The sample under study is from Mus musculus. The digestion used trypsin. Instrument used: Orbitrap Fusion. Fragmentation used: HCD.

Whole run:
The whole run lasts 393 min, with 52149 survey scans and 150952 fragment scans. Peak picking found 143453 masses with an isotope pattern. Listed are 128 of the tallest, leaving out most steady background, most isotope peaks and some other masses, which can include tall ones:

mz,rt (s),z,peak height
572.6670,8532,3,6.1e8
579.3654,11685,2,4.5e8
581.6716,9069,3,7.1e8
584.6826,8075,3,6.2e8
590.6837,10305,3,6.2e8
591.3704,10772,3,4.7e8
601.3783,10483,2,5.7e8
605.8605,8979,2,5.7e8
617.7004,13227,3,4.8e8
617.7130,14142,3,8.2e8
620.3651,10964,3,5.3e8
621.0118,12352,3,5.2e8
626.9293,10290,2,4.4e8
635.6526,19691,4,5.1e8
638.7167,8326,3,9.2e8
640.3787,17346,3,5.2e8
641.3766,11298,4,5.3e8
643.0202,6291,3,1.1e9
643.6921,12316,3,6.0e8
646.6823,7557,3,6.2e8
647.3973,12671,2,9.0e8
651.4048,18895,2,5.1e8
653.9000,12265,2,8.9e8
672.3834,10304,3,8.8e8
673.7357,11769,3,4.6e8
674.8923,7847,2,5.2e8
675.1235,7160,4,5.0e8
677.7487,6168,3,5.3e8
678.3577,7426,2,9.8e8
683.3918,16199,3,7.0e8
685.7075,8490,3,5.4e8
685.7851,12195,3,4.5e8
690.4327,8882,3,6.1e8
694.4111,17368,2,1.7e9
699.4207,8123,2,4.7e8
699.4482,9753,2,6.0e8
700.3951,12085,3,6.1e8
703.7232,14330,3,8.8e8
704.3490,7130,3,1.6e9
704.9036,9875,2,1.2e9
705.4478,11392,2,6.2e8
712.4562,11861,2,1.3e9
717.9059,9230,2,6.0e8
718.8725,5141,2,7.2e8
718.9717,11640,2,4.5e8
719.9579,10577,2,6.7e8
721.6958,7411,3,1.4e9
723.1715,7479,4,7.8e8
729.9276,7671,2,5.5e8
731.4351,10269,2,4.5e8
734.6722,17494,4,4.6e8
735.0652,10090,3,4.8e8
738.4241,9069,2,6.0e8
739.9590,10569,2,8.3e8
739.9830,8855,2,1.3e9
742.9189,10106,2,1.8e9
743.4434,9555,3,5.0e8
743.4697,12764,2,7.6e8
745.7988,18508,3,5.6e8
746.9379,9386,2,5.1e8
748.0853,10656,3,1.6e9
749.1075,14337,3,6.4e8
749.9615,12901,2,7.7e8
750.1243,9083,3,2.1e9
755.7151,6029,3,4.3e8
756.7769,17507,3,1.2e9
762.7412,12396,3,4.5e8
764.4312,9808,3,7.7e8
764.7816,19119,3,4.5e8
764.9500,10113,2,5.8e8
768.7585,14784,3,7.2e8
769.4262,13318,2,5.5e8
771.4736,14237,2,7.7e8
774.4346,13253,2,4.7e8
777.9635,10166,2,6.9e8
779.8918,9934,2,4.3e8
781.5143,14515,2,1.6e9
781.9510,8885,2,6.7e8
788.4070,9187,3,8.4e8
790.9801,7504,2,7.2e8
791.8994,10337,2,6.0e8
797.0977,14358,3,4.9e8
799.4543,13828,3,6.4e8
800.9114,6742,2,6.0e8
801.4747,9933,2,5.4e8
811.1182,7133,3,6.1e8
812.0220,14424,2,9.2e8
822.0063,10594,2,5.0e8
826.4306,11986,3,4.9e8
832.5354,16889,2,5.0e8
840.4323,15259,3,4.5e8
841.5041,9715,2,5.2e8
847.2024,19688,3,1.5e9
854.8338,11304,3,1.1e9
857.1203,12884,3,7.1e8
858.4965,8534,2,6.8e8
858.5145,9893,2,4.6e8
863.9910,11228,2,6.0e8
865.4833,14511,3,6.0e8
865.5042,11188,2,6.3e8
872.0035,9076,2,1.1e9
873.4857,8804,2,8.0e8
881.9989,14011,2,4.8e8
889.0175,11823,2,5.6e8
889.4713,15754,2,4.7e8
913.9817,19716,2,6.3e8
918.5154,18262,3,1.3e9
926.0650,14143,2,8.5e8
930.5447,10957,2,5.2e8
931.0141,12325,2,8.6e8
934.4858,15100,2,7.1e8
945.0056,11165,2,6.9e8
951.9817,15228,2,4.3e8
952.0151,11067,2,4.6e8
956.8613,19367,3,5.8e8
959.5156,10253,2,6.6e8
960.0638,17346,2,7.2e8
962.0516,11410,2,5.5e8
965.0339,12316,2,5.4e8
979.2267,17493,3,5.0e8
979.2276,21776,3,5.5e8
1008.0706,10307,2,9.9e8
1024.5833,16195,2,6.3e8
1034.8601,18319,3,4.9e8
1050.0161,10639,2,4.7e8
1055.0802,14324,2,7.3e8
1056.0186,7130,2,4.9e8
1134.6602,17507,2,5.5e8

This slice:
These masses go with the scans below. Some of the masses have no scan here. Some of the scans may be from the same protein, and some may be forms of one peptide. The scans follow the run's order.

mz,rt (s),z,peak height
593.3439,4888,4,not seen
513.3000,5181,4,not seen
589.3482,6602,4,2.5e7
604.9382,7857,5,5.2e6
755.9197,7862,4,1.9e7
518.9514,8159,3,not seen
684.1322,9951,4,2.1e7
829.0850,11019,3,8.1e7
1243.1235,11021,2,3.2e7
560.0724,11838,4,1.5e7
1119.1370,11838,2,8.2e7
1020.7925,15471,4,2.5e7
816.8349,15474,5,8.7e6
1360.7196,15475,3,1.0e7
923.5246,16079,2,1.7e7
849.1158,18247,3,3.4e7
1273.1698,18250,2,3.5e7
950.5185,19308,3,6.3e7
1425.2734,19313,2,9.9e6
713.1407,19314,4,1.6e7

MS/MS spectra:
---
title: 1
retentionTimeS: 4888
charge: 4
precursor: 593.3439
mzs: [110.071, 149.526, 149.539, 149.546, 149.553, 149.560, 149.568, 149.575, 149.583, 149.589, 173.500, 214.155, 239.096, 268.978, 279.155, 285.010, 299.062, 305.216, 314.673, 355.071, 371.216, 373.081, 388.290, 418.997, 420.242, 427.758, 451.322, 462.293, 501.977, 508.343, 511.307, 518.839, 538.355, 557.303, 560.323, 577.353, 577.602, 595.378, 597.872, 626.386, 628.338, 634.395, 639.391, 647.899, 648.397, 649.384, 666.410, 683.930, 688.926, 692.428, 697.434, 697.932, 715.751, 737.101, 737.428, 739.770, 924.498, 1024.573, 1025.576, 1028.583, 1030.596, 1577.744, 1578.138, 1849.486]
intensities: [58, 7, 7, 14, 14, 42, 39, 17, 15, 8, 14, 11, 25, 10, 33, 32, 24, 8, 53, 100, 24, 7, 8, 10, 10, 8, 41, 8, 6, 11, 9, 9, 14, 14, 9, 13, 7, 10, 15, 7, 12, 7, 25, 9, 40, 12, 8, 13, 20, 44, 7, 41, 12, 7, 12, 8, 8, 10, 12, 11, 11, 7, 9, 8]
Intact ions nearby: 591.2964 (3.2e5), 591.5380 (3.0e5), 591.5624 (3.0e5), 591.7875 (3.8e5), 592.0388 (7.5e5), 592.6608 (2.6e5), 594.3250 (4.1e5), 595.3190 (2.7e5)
Call: [TMTpro]-K[TMTpro]GEITGTVHM[Oxidation]PSGK[TMTpro], strong
Fragment assignments: y1 = 451.322, y2 = 508.343, y3 = 595.378, y4 = 692.428, b3++ = 462.293, b4++ = 518.839, b6++ = 597.872, b7++ = 648.397, b8++ = 697.932, b9+++ = 511.307, b10+++ = 560.323, b7-H2O++ = 639.391, b8-H2O++ = 688.926, precursor-CH4SO++++ = 577.353, imm. H = 110.071, whole tag = 305.216, precursor-CH4SO++++ isotope = 577.602

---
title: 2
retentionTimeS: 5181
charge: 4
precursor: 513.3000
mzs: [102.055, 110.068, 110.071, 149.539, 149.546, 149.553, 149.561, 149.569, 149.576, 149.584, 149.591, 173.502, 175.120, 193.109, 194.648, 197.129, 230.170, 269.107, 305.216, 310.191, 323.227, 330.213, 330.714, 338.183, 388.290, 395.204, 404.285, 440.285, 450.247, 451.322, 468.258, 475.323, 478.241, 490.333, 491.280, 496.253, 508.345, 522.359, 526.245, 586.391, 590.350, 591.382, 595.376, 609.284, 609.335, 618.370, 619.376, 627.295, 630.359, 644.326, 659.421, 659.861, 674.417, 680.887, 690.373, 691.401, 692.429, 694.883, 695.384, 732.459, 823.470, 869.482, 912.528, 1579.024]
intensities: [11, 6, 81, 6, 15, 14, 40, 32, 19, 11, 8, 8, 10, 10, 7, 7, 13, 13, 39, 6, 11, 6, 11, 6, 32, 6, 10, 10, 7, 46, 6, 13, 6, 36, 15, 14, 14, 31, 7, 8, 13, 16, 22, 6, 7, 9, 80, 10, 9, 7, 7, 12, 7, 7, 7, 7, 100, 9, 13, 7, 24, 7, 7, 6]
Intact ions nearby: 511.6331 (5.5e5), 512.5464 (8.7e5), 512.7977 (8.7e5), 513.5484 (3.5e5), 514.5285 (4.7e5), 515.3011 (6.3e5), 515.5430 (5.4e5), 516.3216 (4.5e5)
Against scan 1, the neutral mass is about 320.18 Da lighter. Shared peaks include scan 1's y1, y2, y3 and y4.
Call: K[TMTpro]GEITGTVHMPSGK[TMTpro], strong
Fragment assignments: y1 = 451.322, y2 = 508.345, y3 = 595.376, y4 = 692.429, y5 = 823.470, y9++ = 609.335, y10++ = 659.861, b2 = 490.333, b3 = 619.376, b3++ = 310.191, b4 = 732.459, y4-H2O = 674.417, a3 = 591.382, internal HM = 269.107, internal TVH = 338.183, internal GTVH = 395.204, imm. E = 102.055, imm. H = 110.071, whole tag = 305.216

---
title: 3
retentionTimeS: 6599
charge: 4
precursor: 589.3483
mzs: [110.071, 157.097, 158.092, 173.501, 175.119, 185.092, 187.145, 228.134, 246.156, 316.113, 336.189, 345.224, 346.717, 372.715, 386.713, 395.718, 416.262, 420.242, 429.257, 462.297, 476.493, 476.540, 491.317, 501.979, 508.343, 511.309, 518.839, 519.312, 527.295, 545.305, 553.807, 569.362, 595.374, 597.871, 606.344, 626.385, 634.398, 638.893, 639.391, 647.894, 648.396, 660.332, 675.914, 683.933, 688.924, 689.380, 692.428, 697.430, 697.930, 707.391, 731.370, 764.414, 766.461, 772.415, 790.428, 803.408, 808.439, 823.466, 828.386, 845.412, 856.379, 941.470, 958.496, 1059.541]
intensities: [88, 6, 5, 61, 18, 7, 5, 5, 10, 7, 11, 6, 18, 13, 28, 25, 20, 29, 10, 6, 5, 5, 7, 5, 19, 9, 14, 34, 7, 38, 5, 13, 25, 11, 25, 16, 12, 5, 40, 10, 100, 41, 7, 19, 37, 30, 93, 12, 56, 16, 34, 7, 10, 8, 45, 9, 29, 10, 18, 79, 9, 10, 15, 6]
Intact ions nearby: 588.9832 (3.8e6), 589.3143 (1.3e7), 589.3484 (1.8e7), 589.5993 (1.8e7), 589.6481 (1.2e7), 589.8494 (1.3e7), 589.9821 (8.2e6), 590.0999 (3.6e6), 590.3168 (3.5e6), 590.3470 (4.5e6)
Relative to scan 2, the neutral mass is about 304.19 Da heavier. The peaks in common include scan 2's y2, y3, y4 and y5. Shifted by that mass, divided by the ion's charge: scan 2's b3++ to 462.297.
Call: [TMTpro]-K[TMTpro]GEITGTVHMPSGK[TMTpro], very strong
Fragment assignments: y2 = 508.343, y3 = 595.374, y4 = 692.428, y4++ = 346.717, y5 = 823.466, b3++ = 462.297, b4++ = 518.839, b5++ = 569.362, b6++ = 597.871, b7++ = 648.396, b8++ = 697.930, b9++ = 766.461, b9+++ = 511.309, y2-NH3 = 491.317, y11-H2O++ = 707.391, y12-NH3++ = 772.415, b7-H2O++ = 639.391, b8-H2O++ = 688.924, internal PS-CO = 157.097, internal PS = 185.092, imm. H = 110.071

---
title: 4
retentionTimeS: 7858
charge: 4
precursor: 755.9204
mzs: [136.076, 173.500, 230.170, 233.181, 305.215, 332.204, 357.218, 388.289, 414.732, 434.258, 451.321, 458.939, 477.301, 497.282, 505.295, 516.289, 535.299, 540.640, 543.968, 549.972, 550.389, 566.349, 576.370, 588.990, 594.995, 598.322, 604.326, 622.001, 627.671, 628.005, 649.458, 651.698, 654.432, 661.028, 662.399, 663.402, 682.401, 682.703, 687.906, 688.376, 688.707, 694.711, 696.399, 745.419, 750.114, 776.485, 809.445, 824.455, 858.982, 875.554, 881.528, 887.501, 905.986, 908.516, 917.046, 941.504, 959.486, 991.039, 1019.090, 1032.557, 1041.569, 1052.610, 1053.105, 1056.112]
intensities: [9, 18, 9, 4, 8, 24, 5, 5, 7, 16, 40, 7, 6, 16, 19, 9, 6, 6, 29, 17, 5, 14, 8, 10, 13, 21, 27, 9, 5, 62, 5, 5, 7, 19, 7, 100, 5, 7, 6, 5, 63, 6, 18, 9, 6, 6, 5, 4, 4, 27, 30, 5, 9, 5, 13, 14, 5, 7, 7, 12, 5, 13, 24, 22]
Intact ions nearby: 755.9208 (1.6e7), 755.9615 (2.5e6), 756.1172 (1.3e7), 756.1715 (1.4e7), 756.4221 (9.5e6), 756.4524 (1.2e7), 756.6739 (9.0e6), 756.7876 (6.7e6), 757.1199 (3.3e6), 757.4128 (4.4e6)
Call: [TMTpro]-ATVHDNK[TMTpro]DGTYAVTYIPDK[TMTpro], very strong
Fragment assignments: y1 = 451.321, y2 = 566.349, y3 = 663.402, y3++ = 332.204, y4 = 776.485, b2 = 477.301, b3 = 576.370, b4++ = 357.218, b5++ = 414.732, b7++ = 687.906, b7+++ = 458.939, b8++ = 745.419, b8+++ = 497.282, b9+++ = 516.289, b10++ = 824.455, b10+++ = 549.972, b11++ = 905.986, b11+++ = 604.326, b12++ = 941.504, b12+++ = 628.005, b13++ = 991.039, b13+++ = 661.028, b14++ = 1041.569, b14+++ = 694.711, b14-H2O++ = 1032.557, imm. Y = 136.076, whole tag = 305.215

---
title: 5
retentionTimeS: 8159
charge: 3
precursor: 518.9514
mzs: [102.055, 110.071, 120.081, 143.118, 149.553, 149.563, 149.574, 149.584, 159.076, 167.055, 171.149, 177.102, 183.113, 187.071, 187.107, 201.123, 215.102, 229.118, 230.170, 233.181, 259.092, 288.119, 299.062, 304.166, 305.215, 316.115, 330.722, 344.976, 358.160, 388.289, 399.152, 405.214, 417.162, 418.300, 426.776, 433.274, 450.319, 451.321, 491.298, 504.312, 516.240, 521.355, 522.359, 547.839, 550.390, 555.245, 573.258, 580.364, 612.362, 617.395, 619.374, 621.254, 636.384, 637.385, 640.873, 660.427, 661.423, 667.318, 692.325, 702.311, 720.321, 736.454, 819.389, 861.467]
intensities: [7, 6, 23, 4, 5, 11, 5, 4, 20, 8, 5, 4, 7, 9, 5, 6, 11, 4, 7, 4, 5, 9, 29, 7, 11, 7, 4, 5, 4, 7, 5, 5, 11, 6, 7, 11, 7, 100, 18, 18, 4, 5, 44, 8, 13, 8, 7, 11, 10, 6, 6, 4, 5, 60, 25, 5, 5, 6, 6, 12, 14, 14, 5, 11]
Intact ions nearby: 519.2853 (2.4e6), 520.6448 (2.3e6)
Call: TGEEVGFVVDAK[TMTpro], very strong
Fragment assignments: y1 = 451.321, y2 = 522.359, y3 = 637.385, y4 = 736.454, b2 = 159.076, b3 = 288.119, b4 = 417.162, b6 = 573.258, b7 = 720.321, b8 = 819.389, y3-H2O = 619.374, b4-H2O = 399.152, b6-H2O = 555.245, b7-H2O = 702.311, a7 = 692.325, internal GE = 187.071, internal VD-CO = 187.107, internal EV-CO = 201.123, internal VD = 215.102, internal EV = 229.118, internal EE = 259.092, internal VGF = 304.166, internal GEE = 316.115, internal EEV = 358.160, imm. E = 102.055, imm. F = 120.081, whole tag = 305.215

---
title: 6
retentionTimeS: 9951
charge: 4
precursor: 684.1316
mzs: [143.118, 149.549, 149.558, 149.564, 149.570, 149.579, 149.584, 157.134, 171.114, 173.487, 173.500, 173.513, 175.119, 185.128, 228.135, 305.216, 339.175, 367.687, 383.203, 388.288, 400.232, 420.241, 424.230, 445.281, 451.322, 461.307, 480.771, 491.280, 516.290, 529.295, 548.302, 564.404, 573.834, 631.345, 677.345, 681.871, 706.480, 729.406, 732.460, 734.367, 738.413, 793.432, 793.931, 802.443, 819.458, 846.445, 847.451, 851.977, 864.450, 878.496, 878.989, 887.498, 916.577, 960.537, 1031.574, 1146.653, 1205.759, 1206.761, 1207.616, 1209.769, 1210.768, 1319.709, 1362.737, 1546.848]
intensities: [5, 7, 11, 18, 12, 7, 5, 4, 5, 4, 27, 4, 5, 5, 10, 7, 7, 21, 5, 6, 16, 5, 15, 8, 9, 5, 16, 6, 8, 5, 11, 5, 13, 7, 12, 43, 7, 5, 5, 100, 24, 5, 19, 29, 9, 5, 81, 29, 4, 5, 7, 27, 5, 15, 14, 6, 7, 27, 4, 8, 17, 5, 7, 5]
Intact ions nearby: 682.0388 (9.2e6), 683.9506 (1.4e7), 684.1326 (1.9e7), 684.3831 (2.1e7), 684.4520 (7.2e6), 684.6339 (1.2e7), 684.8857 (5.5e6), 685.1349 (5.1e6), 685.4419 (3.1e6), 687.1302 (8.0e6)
Call: [TMTpro]-DAGEGLLAVQITDQEGK[TMTpro]PQR, very strong
Fragment assignments: y1 = 175.119, y3 = 400.232, y5++ = 445.281, y7 = 1146.653, y7++ = 573.834, y8++ = 631.345, y9 = 1362.737, y9++ = 681.871, y10++ = 738.413, y11++ = 802.443, y12++ = 851.977, y13++ = 887.498, y17+++ = 729.406, b1 = 420.241, b2 = 491.280, b3 = 548.302, b4 = 677.345, b5 = 734.367, b6 = 847.451, b7 = 960.537, b8 = 1031.574, y3-NH3 = 383.203, y11-H2O++ = 793.432, y11-NH3++ = 793.931, y13-H2O++ = 878.496, y13-NH3++ = 878.989, a6 = 819.458, internal GL-CO = 143.118, internal LA-CO = 157.134, internal GL = 171.114, internal LA = 185.128, internal VQ = 228.135, whole tag = 305.216

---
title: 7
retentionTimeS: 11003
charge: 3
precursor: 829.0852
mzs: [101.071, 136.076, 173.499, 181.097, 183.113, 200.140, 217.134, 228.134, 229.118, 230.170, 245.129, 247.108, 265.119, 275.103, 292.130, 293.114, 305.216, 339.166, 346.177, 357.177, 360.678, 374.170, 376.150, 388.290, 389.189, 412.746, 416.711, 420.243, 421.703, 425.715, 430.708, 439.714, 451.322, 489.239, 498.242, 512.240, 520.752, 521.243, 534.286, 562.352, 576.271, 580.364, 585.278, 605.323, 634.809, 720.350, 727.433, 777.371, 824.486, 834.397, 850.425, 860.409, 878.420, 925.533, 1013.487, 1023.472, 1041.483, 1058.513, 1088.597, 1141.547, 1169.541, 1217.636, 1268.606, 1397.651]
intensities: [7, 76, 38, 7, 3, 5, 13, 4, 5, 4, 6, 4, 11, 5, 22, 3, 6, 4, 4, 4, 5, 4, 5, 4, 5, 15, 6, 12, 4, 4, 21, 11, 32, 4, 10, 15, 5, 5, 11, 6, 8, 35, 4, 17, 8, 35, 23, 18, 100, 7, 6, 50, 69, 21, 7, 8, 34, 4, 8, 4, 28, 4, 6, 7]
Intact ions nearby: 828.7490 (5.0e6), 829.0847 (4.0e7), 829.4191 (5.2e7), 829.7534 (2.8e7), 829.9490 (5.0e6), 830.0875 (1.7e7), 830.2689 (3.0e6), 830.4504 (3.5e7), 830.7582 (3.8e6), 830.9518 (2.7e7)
Call: [TMTpro]-DNADGTYQVEYTPFEK[TMTpro], very strong
Fragment assignments: y1 = 451.322, y2 = 580.364, y3 = 727.433, y4 = 824.486, y4++ = 412.746, y5 = 925.533, y6 = 1088.597, y7 = 1217.636, b1 = 420.243, b2 = 534.286, b3 = 605.323, b4 = 720.350, b5 = 777.371, b6 = 878.420, b7 = 1041.483, b8 = 1169.541, b9 = 1268.606, b10 = 1397.651, y2-H2O = 562.352, b6-H2O = 860.409, b7-H2O = 1023.472, a6 = 850.425, a7 = 1013.487, a8 = 1141.547, internal QV-CO = 200.140, internal PF-CO = 217.134, internal QV = 228.134, internal VE = 229.118, internal PF = 245.129, internal TY-H2O = 247.108, internal TY = 265.119, internal EY-H2O = 275.103, internal YQ = 292.130, internal EY = 293.114, internal QVE-H2O = 339.166, internal TPF = 346.177, internal QVE = 357.177, internal PFE = 374.170, imm. Q = 101.071, imm. Y = 136.076, whole tag = 305.216

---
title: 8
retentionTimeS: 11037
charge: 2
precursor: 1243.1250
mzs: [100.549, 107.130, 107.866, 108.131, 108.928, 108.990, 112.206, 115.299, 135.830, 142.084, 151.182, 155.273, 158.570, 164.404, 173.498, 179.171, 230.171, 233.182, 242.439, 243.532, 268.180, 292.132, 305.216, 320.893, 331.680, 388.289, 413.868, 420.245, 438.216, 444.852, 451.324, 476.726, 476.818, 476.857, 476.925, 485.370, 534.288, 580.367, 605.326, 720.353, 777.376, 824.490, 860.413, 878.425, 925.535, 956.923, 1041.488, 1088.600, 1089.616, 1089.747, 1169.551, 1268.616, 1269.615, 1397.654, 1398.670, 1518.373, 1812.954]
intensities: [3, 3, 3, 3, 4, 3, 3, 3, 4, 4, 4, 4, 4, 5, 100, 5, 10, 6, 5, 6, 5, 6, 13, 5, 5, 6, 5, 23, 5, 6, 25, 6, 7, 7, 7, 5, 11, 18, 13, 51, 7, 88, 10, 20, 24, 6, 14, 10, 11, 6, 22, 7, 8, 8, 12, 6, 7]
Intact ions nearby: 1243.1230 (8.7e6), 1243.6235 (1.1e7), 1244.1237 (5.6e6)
The same neutral mass as scan 7, at another charge. The peaks in common include that scan's b8, b9, b10, y1, y2, y4, y5 and y6.
Call: [TMTpro]-DNADGTYQVEYTPFEK[TMTpro], very strong
Fragment assignments: y1 = 451.324, y2 = 580.367, y4 = 824.490, y5 = 925.535, y6 = 1088.600, b1 = 420.245, b2 = 534.288, b3 = 605.326, b4 = 720.353, b5 = 777.376, b6 = 878.425, b7 = 1041.488, b8 = 1169.551, b9 = 1268.616, b10 = 1397.654, b6-H2O = 860.413, internal YQ = 292.132, whole tag = 305.216, b9 isotope = 1269.615, b10 isotope = 1398.670

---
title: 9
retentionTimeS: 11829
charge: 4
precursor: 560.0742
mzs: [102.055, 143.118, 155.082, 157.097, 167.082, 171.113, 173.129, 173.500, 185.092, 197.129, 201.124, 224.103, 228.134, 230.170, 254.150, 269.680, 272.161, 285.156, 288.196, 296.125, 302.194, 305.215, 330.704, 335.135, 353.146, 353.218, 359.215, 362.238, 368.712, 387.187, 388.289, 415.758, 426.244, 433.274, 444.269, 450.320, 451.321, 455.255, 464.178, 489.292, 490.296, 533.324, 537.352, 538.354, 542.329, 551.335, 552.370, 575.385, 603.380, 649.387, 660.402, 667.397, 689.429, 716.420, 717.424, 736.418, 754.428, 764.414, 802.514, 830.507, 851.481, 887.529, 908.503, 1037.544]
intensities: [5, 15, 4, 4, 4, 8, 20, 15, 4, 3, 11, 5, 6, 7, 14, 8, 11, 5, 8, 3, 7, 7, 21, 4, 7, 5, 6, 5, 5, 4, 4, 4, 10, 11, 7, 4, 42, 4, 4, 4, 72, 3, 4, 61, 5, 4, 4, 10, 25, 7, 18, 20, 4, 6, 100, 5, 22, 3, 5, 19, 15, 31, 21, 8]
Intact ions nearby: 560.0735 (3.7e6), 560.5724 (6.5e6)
Call: [TMTpro]-GAGIGGLGITVEGPSESK[TMTpro], very strong
Fragment assignments: y1 = 451.321, y2 = 538.354, y2++ = 269.680, y3 = 667.397, y4 = 754.428, y5 = 851.481, y5++ = 426.244, y6 = 908.503, y7 = 1037.544, b1 = 362.238, b2 = 433.274, b3 = 490.296, b4 = 603.380, b5 = 660.402, b6 = 717.424, b7 = 830.507, b8 = 887.529, y3-H2O = 649.387, y4-H2O = 736.418, y4-H2O++ = 368.712, a4 = 575.385, a6 = 689.429, a7 = 802.514, internal GI-CO = 143.118, internal GP = 155.082, internal PS-CO = 157.097, internal PS-H2O = 167.082, internal GI = 171.113, internal TV-CO = 173.129, internal PS = 185.092, internal TV = 201.124, internal GIG = 228.134, internal GIT-H2O = 254.150, internal GIT = 272.161, internal GIGG = 285.156, internal TVEG = 387.187, imm. E = 102.055, whole tag = 305.215

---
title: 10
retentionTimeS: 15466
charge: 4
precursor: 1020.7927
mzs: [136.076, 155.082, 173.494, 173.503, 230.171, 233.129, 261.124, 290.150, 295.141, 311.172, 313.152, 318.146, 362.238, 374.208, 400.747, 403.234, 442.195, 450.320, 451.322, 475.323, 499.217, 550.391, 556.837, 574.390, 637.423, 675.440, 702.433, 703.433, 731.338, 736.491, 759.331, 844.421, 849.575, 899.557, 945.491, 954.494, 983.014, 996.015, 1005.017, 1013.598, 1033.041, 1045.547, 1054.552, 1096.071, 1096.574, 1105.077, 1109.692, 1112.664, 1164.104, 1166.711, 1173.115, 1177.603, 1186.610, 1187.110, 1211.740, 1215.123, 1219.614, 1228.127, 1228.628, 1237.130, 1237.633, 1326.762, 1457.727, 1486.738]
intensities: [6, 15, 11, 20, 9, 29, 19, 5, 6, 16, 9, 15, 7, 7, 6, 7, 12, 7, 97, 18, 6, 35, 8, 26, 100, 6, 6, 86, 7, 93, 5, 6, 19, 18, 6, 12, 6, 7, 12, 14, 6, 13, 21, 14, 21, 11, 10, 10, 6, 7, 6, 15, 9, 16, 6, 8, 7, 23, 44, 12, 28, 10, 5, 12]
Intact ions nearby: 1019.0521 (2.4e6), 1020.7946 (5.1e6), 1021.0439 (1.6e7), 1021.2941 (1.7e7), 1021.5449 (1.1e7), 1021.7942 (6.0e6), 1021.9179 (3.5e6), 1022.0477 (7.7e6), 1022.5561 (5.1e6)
Call: [TMTpro]-GLVEPVNVVDNGDGTHTVTYTPSQEGPYIVSVK[TMTpro], very strong
Fragment assignments: y1 = 451.322, y2 = 550.391, y3 = 637.423, y4 = 736.491, y5 = 849.575, y7 = 1109.692, y8 = 1166.711, b1 = 362.238, b2 = 475.323, b3 = 574.390, b4 = 703.433, b6 = 899.557, b7 = 1013.598, b8 = 1112.664, b9 = 1211.740, b10 = 1326.762, b16++ = 954.494, b17++ = 1005.017, b18++ = 1054.552, b19++ = 1105.077, b20++ = 1186.610, b21++ = 1237.130, b25++ = 1457.727, b16-H2O++ = 945.491, b17-H2O++ = 996.015, b18-H2O++ = 1045.547, b19-H2O++ = 1096.071, b19-NH3++ = 1096.574, b20-H2O++ = 1177.603, b21-H2O++ = 1228.127, b21-NH3++ = 1228.628, a4 = 675.440, internal GP = 155.082, internal PY-CO = 233.129, internal PY = 261.124, internal PSQ-H2O = 295.141, internal PVN = 311.172, internal PSQ = 313.152, internal GPY = 318.146, internal PYI = 374.208, internal PSQE = 442.195, internal PSQEG = 499.217, imm. Y = 136.076, b20++ isotope = 1187.110, b21++ isotope = 1237.633

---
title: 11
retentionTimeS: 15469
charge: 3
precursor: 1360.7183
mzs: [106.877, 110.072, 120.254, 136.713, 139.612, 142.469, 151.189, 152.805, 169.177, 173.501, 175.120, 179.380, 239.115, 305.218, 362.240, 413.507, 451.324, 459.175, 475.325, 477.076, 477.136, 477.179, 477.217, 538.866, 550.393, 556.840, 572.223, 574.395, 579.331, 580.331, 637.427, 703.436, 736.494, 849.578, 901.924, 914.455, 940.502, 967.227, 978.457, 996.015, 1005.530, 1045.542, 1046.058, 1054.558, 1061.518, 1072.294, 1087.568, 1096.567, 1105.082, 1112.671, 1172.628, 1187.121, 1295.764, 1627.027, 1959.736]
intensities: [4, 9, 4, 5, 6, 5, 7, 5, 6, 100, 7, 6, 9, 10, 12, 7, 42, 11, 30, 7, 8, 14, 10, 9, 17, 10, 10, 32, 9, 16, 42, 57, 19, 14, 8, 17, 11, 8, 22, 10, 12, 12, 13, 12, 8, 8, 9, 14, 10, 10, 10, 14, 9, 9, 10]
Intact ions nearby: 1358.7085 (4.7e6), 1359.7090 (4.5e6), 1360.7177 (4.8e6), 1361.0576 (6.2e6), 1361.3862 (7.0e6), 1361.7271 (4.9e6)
Same neutral mass as scan 10, at another charge and at about the same time. Recurring here: scan 10's b8, b18++, b19++, y1, y2, y3, y4 and y5.
Call: [TMTpro]-GLVEPVNVVDNGDGTHTVTYTPSQEGPYIVSVK[TMTpro], strong
Fragment assignments: y1 = 451.324, y2 = 550.393, y3 = 637.427, y4 = 736.494, y5 = 849.578, y9 = 1295.764, b1 = 362.240, b2 = 475.325, b3 = 574.395, b4 = 703.436, b8 = 1112.671, b18++ = 1054.558, b19++ = 1105.082, b17-H2O++ = 996.015, b19-NH3++ = 1096.567, internal TH = 239.115, imm. H = 110.072, whole tag = 305.218

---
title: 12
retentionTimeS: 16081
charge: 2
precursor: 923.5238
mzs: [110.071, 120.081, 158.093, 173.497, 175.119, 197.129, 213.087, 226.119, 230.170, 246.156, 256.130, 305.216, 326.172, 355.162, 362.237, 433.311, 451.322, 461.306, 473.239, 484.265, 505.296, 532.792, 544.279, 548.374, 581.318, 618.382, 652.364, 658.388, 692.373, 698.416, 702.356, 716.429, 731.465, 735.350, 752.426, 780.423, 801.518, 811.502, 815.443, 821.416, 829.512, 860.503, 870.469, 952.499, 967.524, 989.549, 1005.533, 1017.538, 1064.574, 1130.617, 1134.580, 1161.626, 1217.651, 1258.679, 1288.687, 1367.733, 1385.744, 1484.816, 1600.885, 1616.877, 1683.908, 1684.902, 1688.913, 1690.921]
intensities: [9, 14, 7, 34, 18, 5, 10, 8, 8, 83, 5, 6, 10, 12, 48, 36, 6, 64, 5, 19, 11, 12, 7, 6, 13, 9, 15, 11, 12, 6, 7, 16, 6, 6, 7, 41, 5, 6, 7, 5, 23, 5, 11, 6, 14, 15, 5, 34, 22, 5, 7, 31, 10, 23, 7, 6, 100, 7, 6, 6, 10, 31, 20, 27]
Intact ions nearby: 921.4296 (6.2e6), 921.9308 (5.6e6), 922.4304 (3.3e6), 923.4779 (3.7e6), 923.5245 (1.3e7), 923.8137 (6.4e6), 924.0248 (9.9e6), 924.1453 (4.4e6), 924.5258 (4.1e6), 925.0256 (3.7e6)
Call: [TMTpro]-GVPASLPVEFAIDAR, very strong
Fragment assignments: y1 = 175.119, y2 = 246.156, y6 = 692.373, y7 = 821.416, y9 = 1017.538, y10 = 1130.617, y11 = 1217.651, y12 = 1288.687, y13 = 1385.744, y14 = 1484.816, b1 = 362.237, b2 = 461.306, b5 = 716.429, b6 = 829.512, b13 = 1600.885, y1-NH3 = 158.093, y13-H2O = 1367.733, b5-H2O = 698.416, b6-H2O = 811.502, a2 = 433.311, a6 = 801.518, internal VP = 197.129, internal PAS = 256.130, internal PVE = 326.172, internal PVEF = 473.239, internal PVEFA = 544.279, imm. F = 120.081, whole tag = 305.216

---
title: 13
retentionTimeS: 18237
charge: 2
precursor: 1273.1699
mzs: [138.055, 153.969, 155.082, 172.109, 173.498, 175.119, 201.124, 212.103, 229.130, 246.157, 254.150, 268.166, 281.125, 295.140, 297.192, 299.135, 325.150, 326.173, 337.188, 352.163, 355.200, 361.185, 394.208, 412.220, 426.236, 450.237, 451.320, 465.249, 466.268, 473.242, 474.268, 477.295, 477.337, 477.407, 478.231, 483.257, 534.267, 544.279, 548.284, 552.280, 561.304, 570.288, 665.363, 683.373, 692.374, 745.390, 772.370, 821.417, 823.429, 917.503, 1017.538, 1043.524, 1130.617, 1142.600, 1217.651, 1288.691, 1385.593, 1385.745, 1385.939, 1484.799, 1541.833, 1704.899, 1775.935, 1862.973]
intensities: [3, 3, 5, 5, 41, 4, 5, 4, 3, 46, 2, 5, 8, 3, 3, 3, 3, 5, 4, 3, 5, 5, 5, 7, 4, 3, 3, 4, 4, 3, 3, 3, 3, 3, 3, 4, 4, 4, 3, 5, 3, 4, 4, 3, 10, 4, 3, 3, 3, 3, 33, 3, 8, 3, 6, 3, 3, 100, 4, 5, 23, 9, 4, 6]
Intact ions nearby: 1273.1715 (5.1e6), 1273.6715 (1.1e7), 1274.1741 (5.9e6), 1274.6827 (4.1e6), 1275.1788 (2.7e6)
Against scan 12, the neutral mass is about 699.29 Da heavier. Shared peaks include that scan's y2, y6, y7, y9, y10, y11, y12 and y13.
Call: VTASGPGLSAYGVPASLPVEFAIDAR, very strong
Fragment assignments: y1 = 175.119, y2 = 246.157, y3 = 361.185, y4 = 474.268, y6 = 692.374, y7 = 821.417, y9 = 1017.538, y10 = 1130.617, y11 = 1217.651, y12 = 1288.691, y13 = 1385.745, y15 = 1541.833, y16 = 1704.899, y17 = 1775.935, y18 = 1862.973, b2 = 201.124, b7 = 570.288, b8 = 683.373, y2-NH3 = 229.130, b3-H2O = 254.150, b7-H2O = 552.280, b8-H2O = 665.363, b10-H2O = 823.429, b12-H2O = 1043.524, internal GP = 155.082, internal GPG = 212.103, internal PGL = 268.166, internal SGPG = 299.135, internal PVE = 326.173, internal PGLS = 355.200, internal PGLSA = 426.236, internal PASLP = 466.268, internal PVEF = 473.242, internal PVEFA = 544.279

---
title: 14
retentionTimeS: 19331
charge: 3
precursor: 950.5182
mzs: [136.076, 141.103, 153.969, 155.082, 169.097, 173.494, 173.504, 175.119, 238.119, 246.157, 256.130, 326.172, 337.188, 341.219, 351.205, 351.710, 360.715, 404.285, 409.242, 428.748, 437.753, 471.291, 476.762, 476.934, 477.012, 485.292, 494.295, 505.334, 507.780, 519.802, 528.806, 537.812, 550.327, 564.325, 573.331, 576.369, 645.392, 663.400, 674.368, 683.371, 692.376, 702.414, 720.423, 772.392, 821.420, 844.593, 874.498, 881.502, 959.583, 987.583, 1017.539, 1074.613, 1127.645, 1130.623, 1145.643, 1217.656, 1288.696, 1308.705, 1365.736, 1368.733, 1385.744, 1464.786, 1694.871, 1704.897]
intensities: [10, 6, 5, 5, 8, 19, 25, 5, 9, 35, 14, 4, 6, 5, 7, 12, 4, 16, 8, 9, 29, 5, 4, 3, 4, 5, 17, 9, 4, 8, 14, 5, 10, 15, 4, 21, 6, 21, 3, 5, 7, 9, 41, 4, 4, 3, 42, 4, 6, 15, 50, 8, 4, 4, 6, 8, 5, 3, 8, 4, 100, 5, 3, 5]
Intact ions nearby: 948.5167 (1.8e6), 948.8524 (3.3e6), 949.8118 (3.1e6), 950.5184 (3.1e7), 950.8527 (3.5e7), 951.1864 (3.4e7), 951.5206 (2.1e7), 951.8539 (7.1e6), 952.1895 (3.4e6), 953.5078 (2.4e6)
Relative to scan 13, this peptide measures about 304.21 Da heavier. Shared peaks include that scan's y6, y7, y9, y10, y11, y12, y13 and y16. Shifted by that mass: that scan's b2 to 505.334, b7 to 874.498, b8 to 987.583.
Call: [TMTpro]-VTASGPGLSAYGVPASLPVEFAIDAR, very strong
Fragment assignments: y1 = 175.119, y2 = 246.157, y6 = 692.376, y7 = 821.420, y9 = 1017.539, y10 = 1130.623, y11 = 1217.656, y12 = 1288.696, y13 = 1385.744, y16 = 1704.897, b1 = 404.285, b2 = 505.334, b3 = 576.369, b4 = 663.400, b5 = 720.423, b7 = 874.498, b8 = 987.583, b9 = 1074.613, b10 = 1145.643, b11 = 1308.705, b12 = 1365.736, y6-H2O = 674.368, b4-H2O = 645.392, b5-H2O = 702.414, b10-H2O = 1127.645, a8 = 959.583, internal PA-CO = 141.103, internal GP = 155.082, internal PA = 169.097, internal PAS-H2O = 238.119, internal PAS = 256.130, internal PVE = 326.172, imm. Y = 136.076

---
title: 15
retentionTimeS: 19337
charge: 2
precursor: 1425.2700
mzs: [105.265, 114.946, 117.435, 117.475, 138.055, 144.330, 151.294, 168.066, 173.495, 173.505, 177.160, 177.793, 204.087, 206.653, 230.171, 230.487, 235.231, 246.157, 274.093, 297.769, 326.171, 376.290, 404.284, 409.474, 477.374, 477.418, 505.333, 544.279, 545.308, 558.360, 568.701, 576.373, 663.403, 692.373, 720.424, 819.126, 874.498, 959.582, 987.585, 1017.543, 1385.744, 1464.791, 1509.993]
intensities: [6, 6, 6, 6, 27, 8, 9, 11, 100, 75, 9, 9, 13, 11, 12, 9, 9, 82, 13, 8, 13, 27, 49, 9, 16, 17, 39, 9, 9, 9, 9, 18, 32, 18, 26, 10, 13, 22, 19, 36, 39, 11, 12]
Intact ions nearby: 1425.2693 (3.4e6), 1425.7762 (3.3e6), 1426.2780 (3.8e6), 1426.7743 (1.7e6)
The same neutral mass as scan 14, at another charge and at about the same time. Recurring here: that scan's b4, b5, b7, b8, y2, y6, y9 and y13.
Call: [TMTpro]-VTASGPGLSAYGVPASLPVEFAIDAR, strong
Fragment assignments: y2 = 246.157, y5 = 545.308, y6 = 692.373, y9 = 1017.543, y13 = 1385.744, b1 = 404.284, b2 = 505.333, b3 = 576.373, b4 = 663.403, b5 = 720.424, b7 = 874.498, b8 = 987.585, b3-H2O = 558.360, a1 = 376.290, a8 = 959.582, internal PVE = 326.171, internal PVEFA = 544.279

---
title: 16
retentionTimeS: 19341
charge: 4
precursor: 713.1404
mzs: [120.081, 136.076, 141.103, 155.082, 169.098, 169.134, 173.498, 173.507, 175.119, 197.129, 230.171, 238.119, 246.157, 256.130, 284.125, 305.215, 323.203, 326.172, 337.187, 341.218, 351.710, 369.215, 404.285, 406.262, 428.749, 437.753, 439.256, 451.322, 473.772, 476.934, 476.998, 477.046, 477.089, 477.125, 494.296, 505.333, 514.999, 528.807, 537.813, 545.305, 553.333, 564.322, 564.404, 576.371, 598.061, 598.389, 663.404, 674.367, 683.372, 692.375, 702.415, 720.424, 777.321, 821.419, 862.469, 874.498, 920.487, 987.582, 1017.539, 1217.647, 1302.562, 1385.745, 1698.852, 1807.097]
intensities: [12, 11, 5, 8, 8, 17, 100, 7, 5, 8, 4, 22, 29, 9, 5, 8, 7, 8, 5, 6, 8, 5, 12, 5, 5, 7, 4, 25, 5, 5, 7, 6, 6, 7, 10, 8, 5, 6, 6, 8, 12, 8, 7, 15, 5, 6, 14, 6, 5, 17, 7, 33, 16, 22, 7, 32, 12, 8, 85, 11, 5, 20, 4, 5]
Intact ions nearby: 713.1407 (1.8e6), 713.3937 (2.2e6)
Same neutral mass as scan 14, at another charge and at about the same time. Recurring here: scan 14's b8, y1, y2, y6, y7, y9, y11 and y13.
Call: [TMTpro]-VTASGPGLSAYGVPASLPVEFAIDAR, very strong
Fragment assignments: y1 = 175.119, y2 = 246.157, y5 = 545.305, y6 = 692.375, y7 = 821.419, y8 = 920.487, y9 = 1017.539, y11 = 1217.647, y13 = 1385.745, b1 = 404.285, b2 = 505.333, b3 = 576.371, b4 = 663.404, b5 = 720.424, b7 = 874.498, b8 = 987.582, y6-H2O = 674.367, b5-H2O = 702.415, internal PA-CO = 141.103, internal GP = 155.082, internal PA = 169.098, internal VP-CO = 169.134, internal VP = 197.129, internal PAS-H2O = 238.119, internal PAS = 256.130, internal PVE = 326.172, internal PASL = 369.215, internal LPVE = 439.256, imm. F = 120.081, imm. Y = 136.076, whole tag = 305.215

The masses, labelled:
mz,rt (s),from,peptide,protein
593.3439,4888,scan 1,[TMTpro]-K[TMTpro]GEITGTVHM[Oxidation]PSGK[TMTpro],Flnb
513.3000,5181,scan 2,K[TMTpro]GEITGTVHMPSGK[TMTpro],Flnb
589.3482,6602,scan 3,[TMTpro]-K[TMTpro]GEITGTVHMPSGK[TMTpro],Flnb
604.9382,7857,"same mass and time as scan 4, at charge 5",[TMTpro]-ATVHDNK[TMTpro]DGTYAVTYIPDK[TMTpro],Flnb
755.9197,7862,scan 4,[TMTpro]-ATVHDNK[TMTpro]DGTYAVTYIPDK[TMTpro],Flnb
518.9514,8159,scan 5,TGEEVGFVVDAK[TMTpro],Flnb
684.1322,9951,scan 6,[TMTpro]-DAGEGLLAVQITDQEGK[TMTpro]PQR,Flnb
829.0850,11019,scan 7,[TMTpro]-DNADGTYQVEYTPFEK[TMTpro],Flnb
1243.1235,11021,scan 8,[TMTpro]-DNADGTYQVEYTPFEK[TMTpro],Flnb
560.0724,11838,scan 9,[TMTpro]-GAGIGGLGITVEGPSESK[TMTpro],Flnb
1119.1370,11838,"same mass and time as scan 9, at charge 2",[TMTpro]-GAGIGGLGITVEGPSESK[TMTpro],Flnb
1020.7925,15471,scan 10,[TMTpro]-GLVEPVNVVDNGDGTHTVTYTPSQEGPYIVSVK[TMTpro],Flnb
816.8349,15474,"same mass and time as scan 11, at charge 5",[TMTpro]-GLVEPVNVVDNGDGTHTVTYTPSQEGPYIVSVK[TMTpro],Flnb
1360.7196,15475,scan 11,[TMTpro]-GLVEPVNVVDNGDGTHTVTYTPSQEGPYIVSVK[TMTpro],Flnb
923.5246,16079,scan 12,[TMTpro]-GVPASLPVEFAIDAR,Flnb
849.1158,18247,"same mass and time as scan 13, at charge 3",VTASGPGLSAYGVPASLPVEFAIDAR,Flnb
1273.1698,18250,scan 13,VTASGPGLSAYGVPASLPVEFAIDAR,Flnb
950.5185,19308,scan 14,[TMTpro]-VTASGPGLSAYGVPASLPVEFAIDAR,Flnb
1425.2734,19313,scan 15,[TMTpro]-VTASGPGLSAYGVPASLPVEFAIDAR,Flnb
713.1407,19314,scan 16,[TMTpro]-VTASGPGLSAYGVPASLPVEFAIDAR,Flnb

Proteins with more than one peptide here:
- Scans 1, 2, 3, 4, 5, 6, 7, 8, 9, 10, 11, 12, 13, 14, 15 and 16: 9 peptides of Filamin-B (Flnb, Q80X90). These scans cover residues 1284-1299, 1355-1372, 1464-1496, 1520-1584, 1630-1641 and 1757-1770 of its 2602 residues.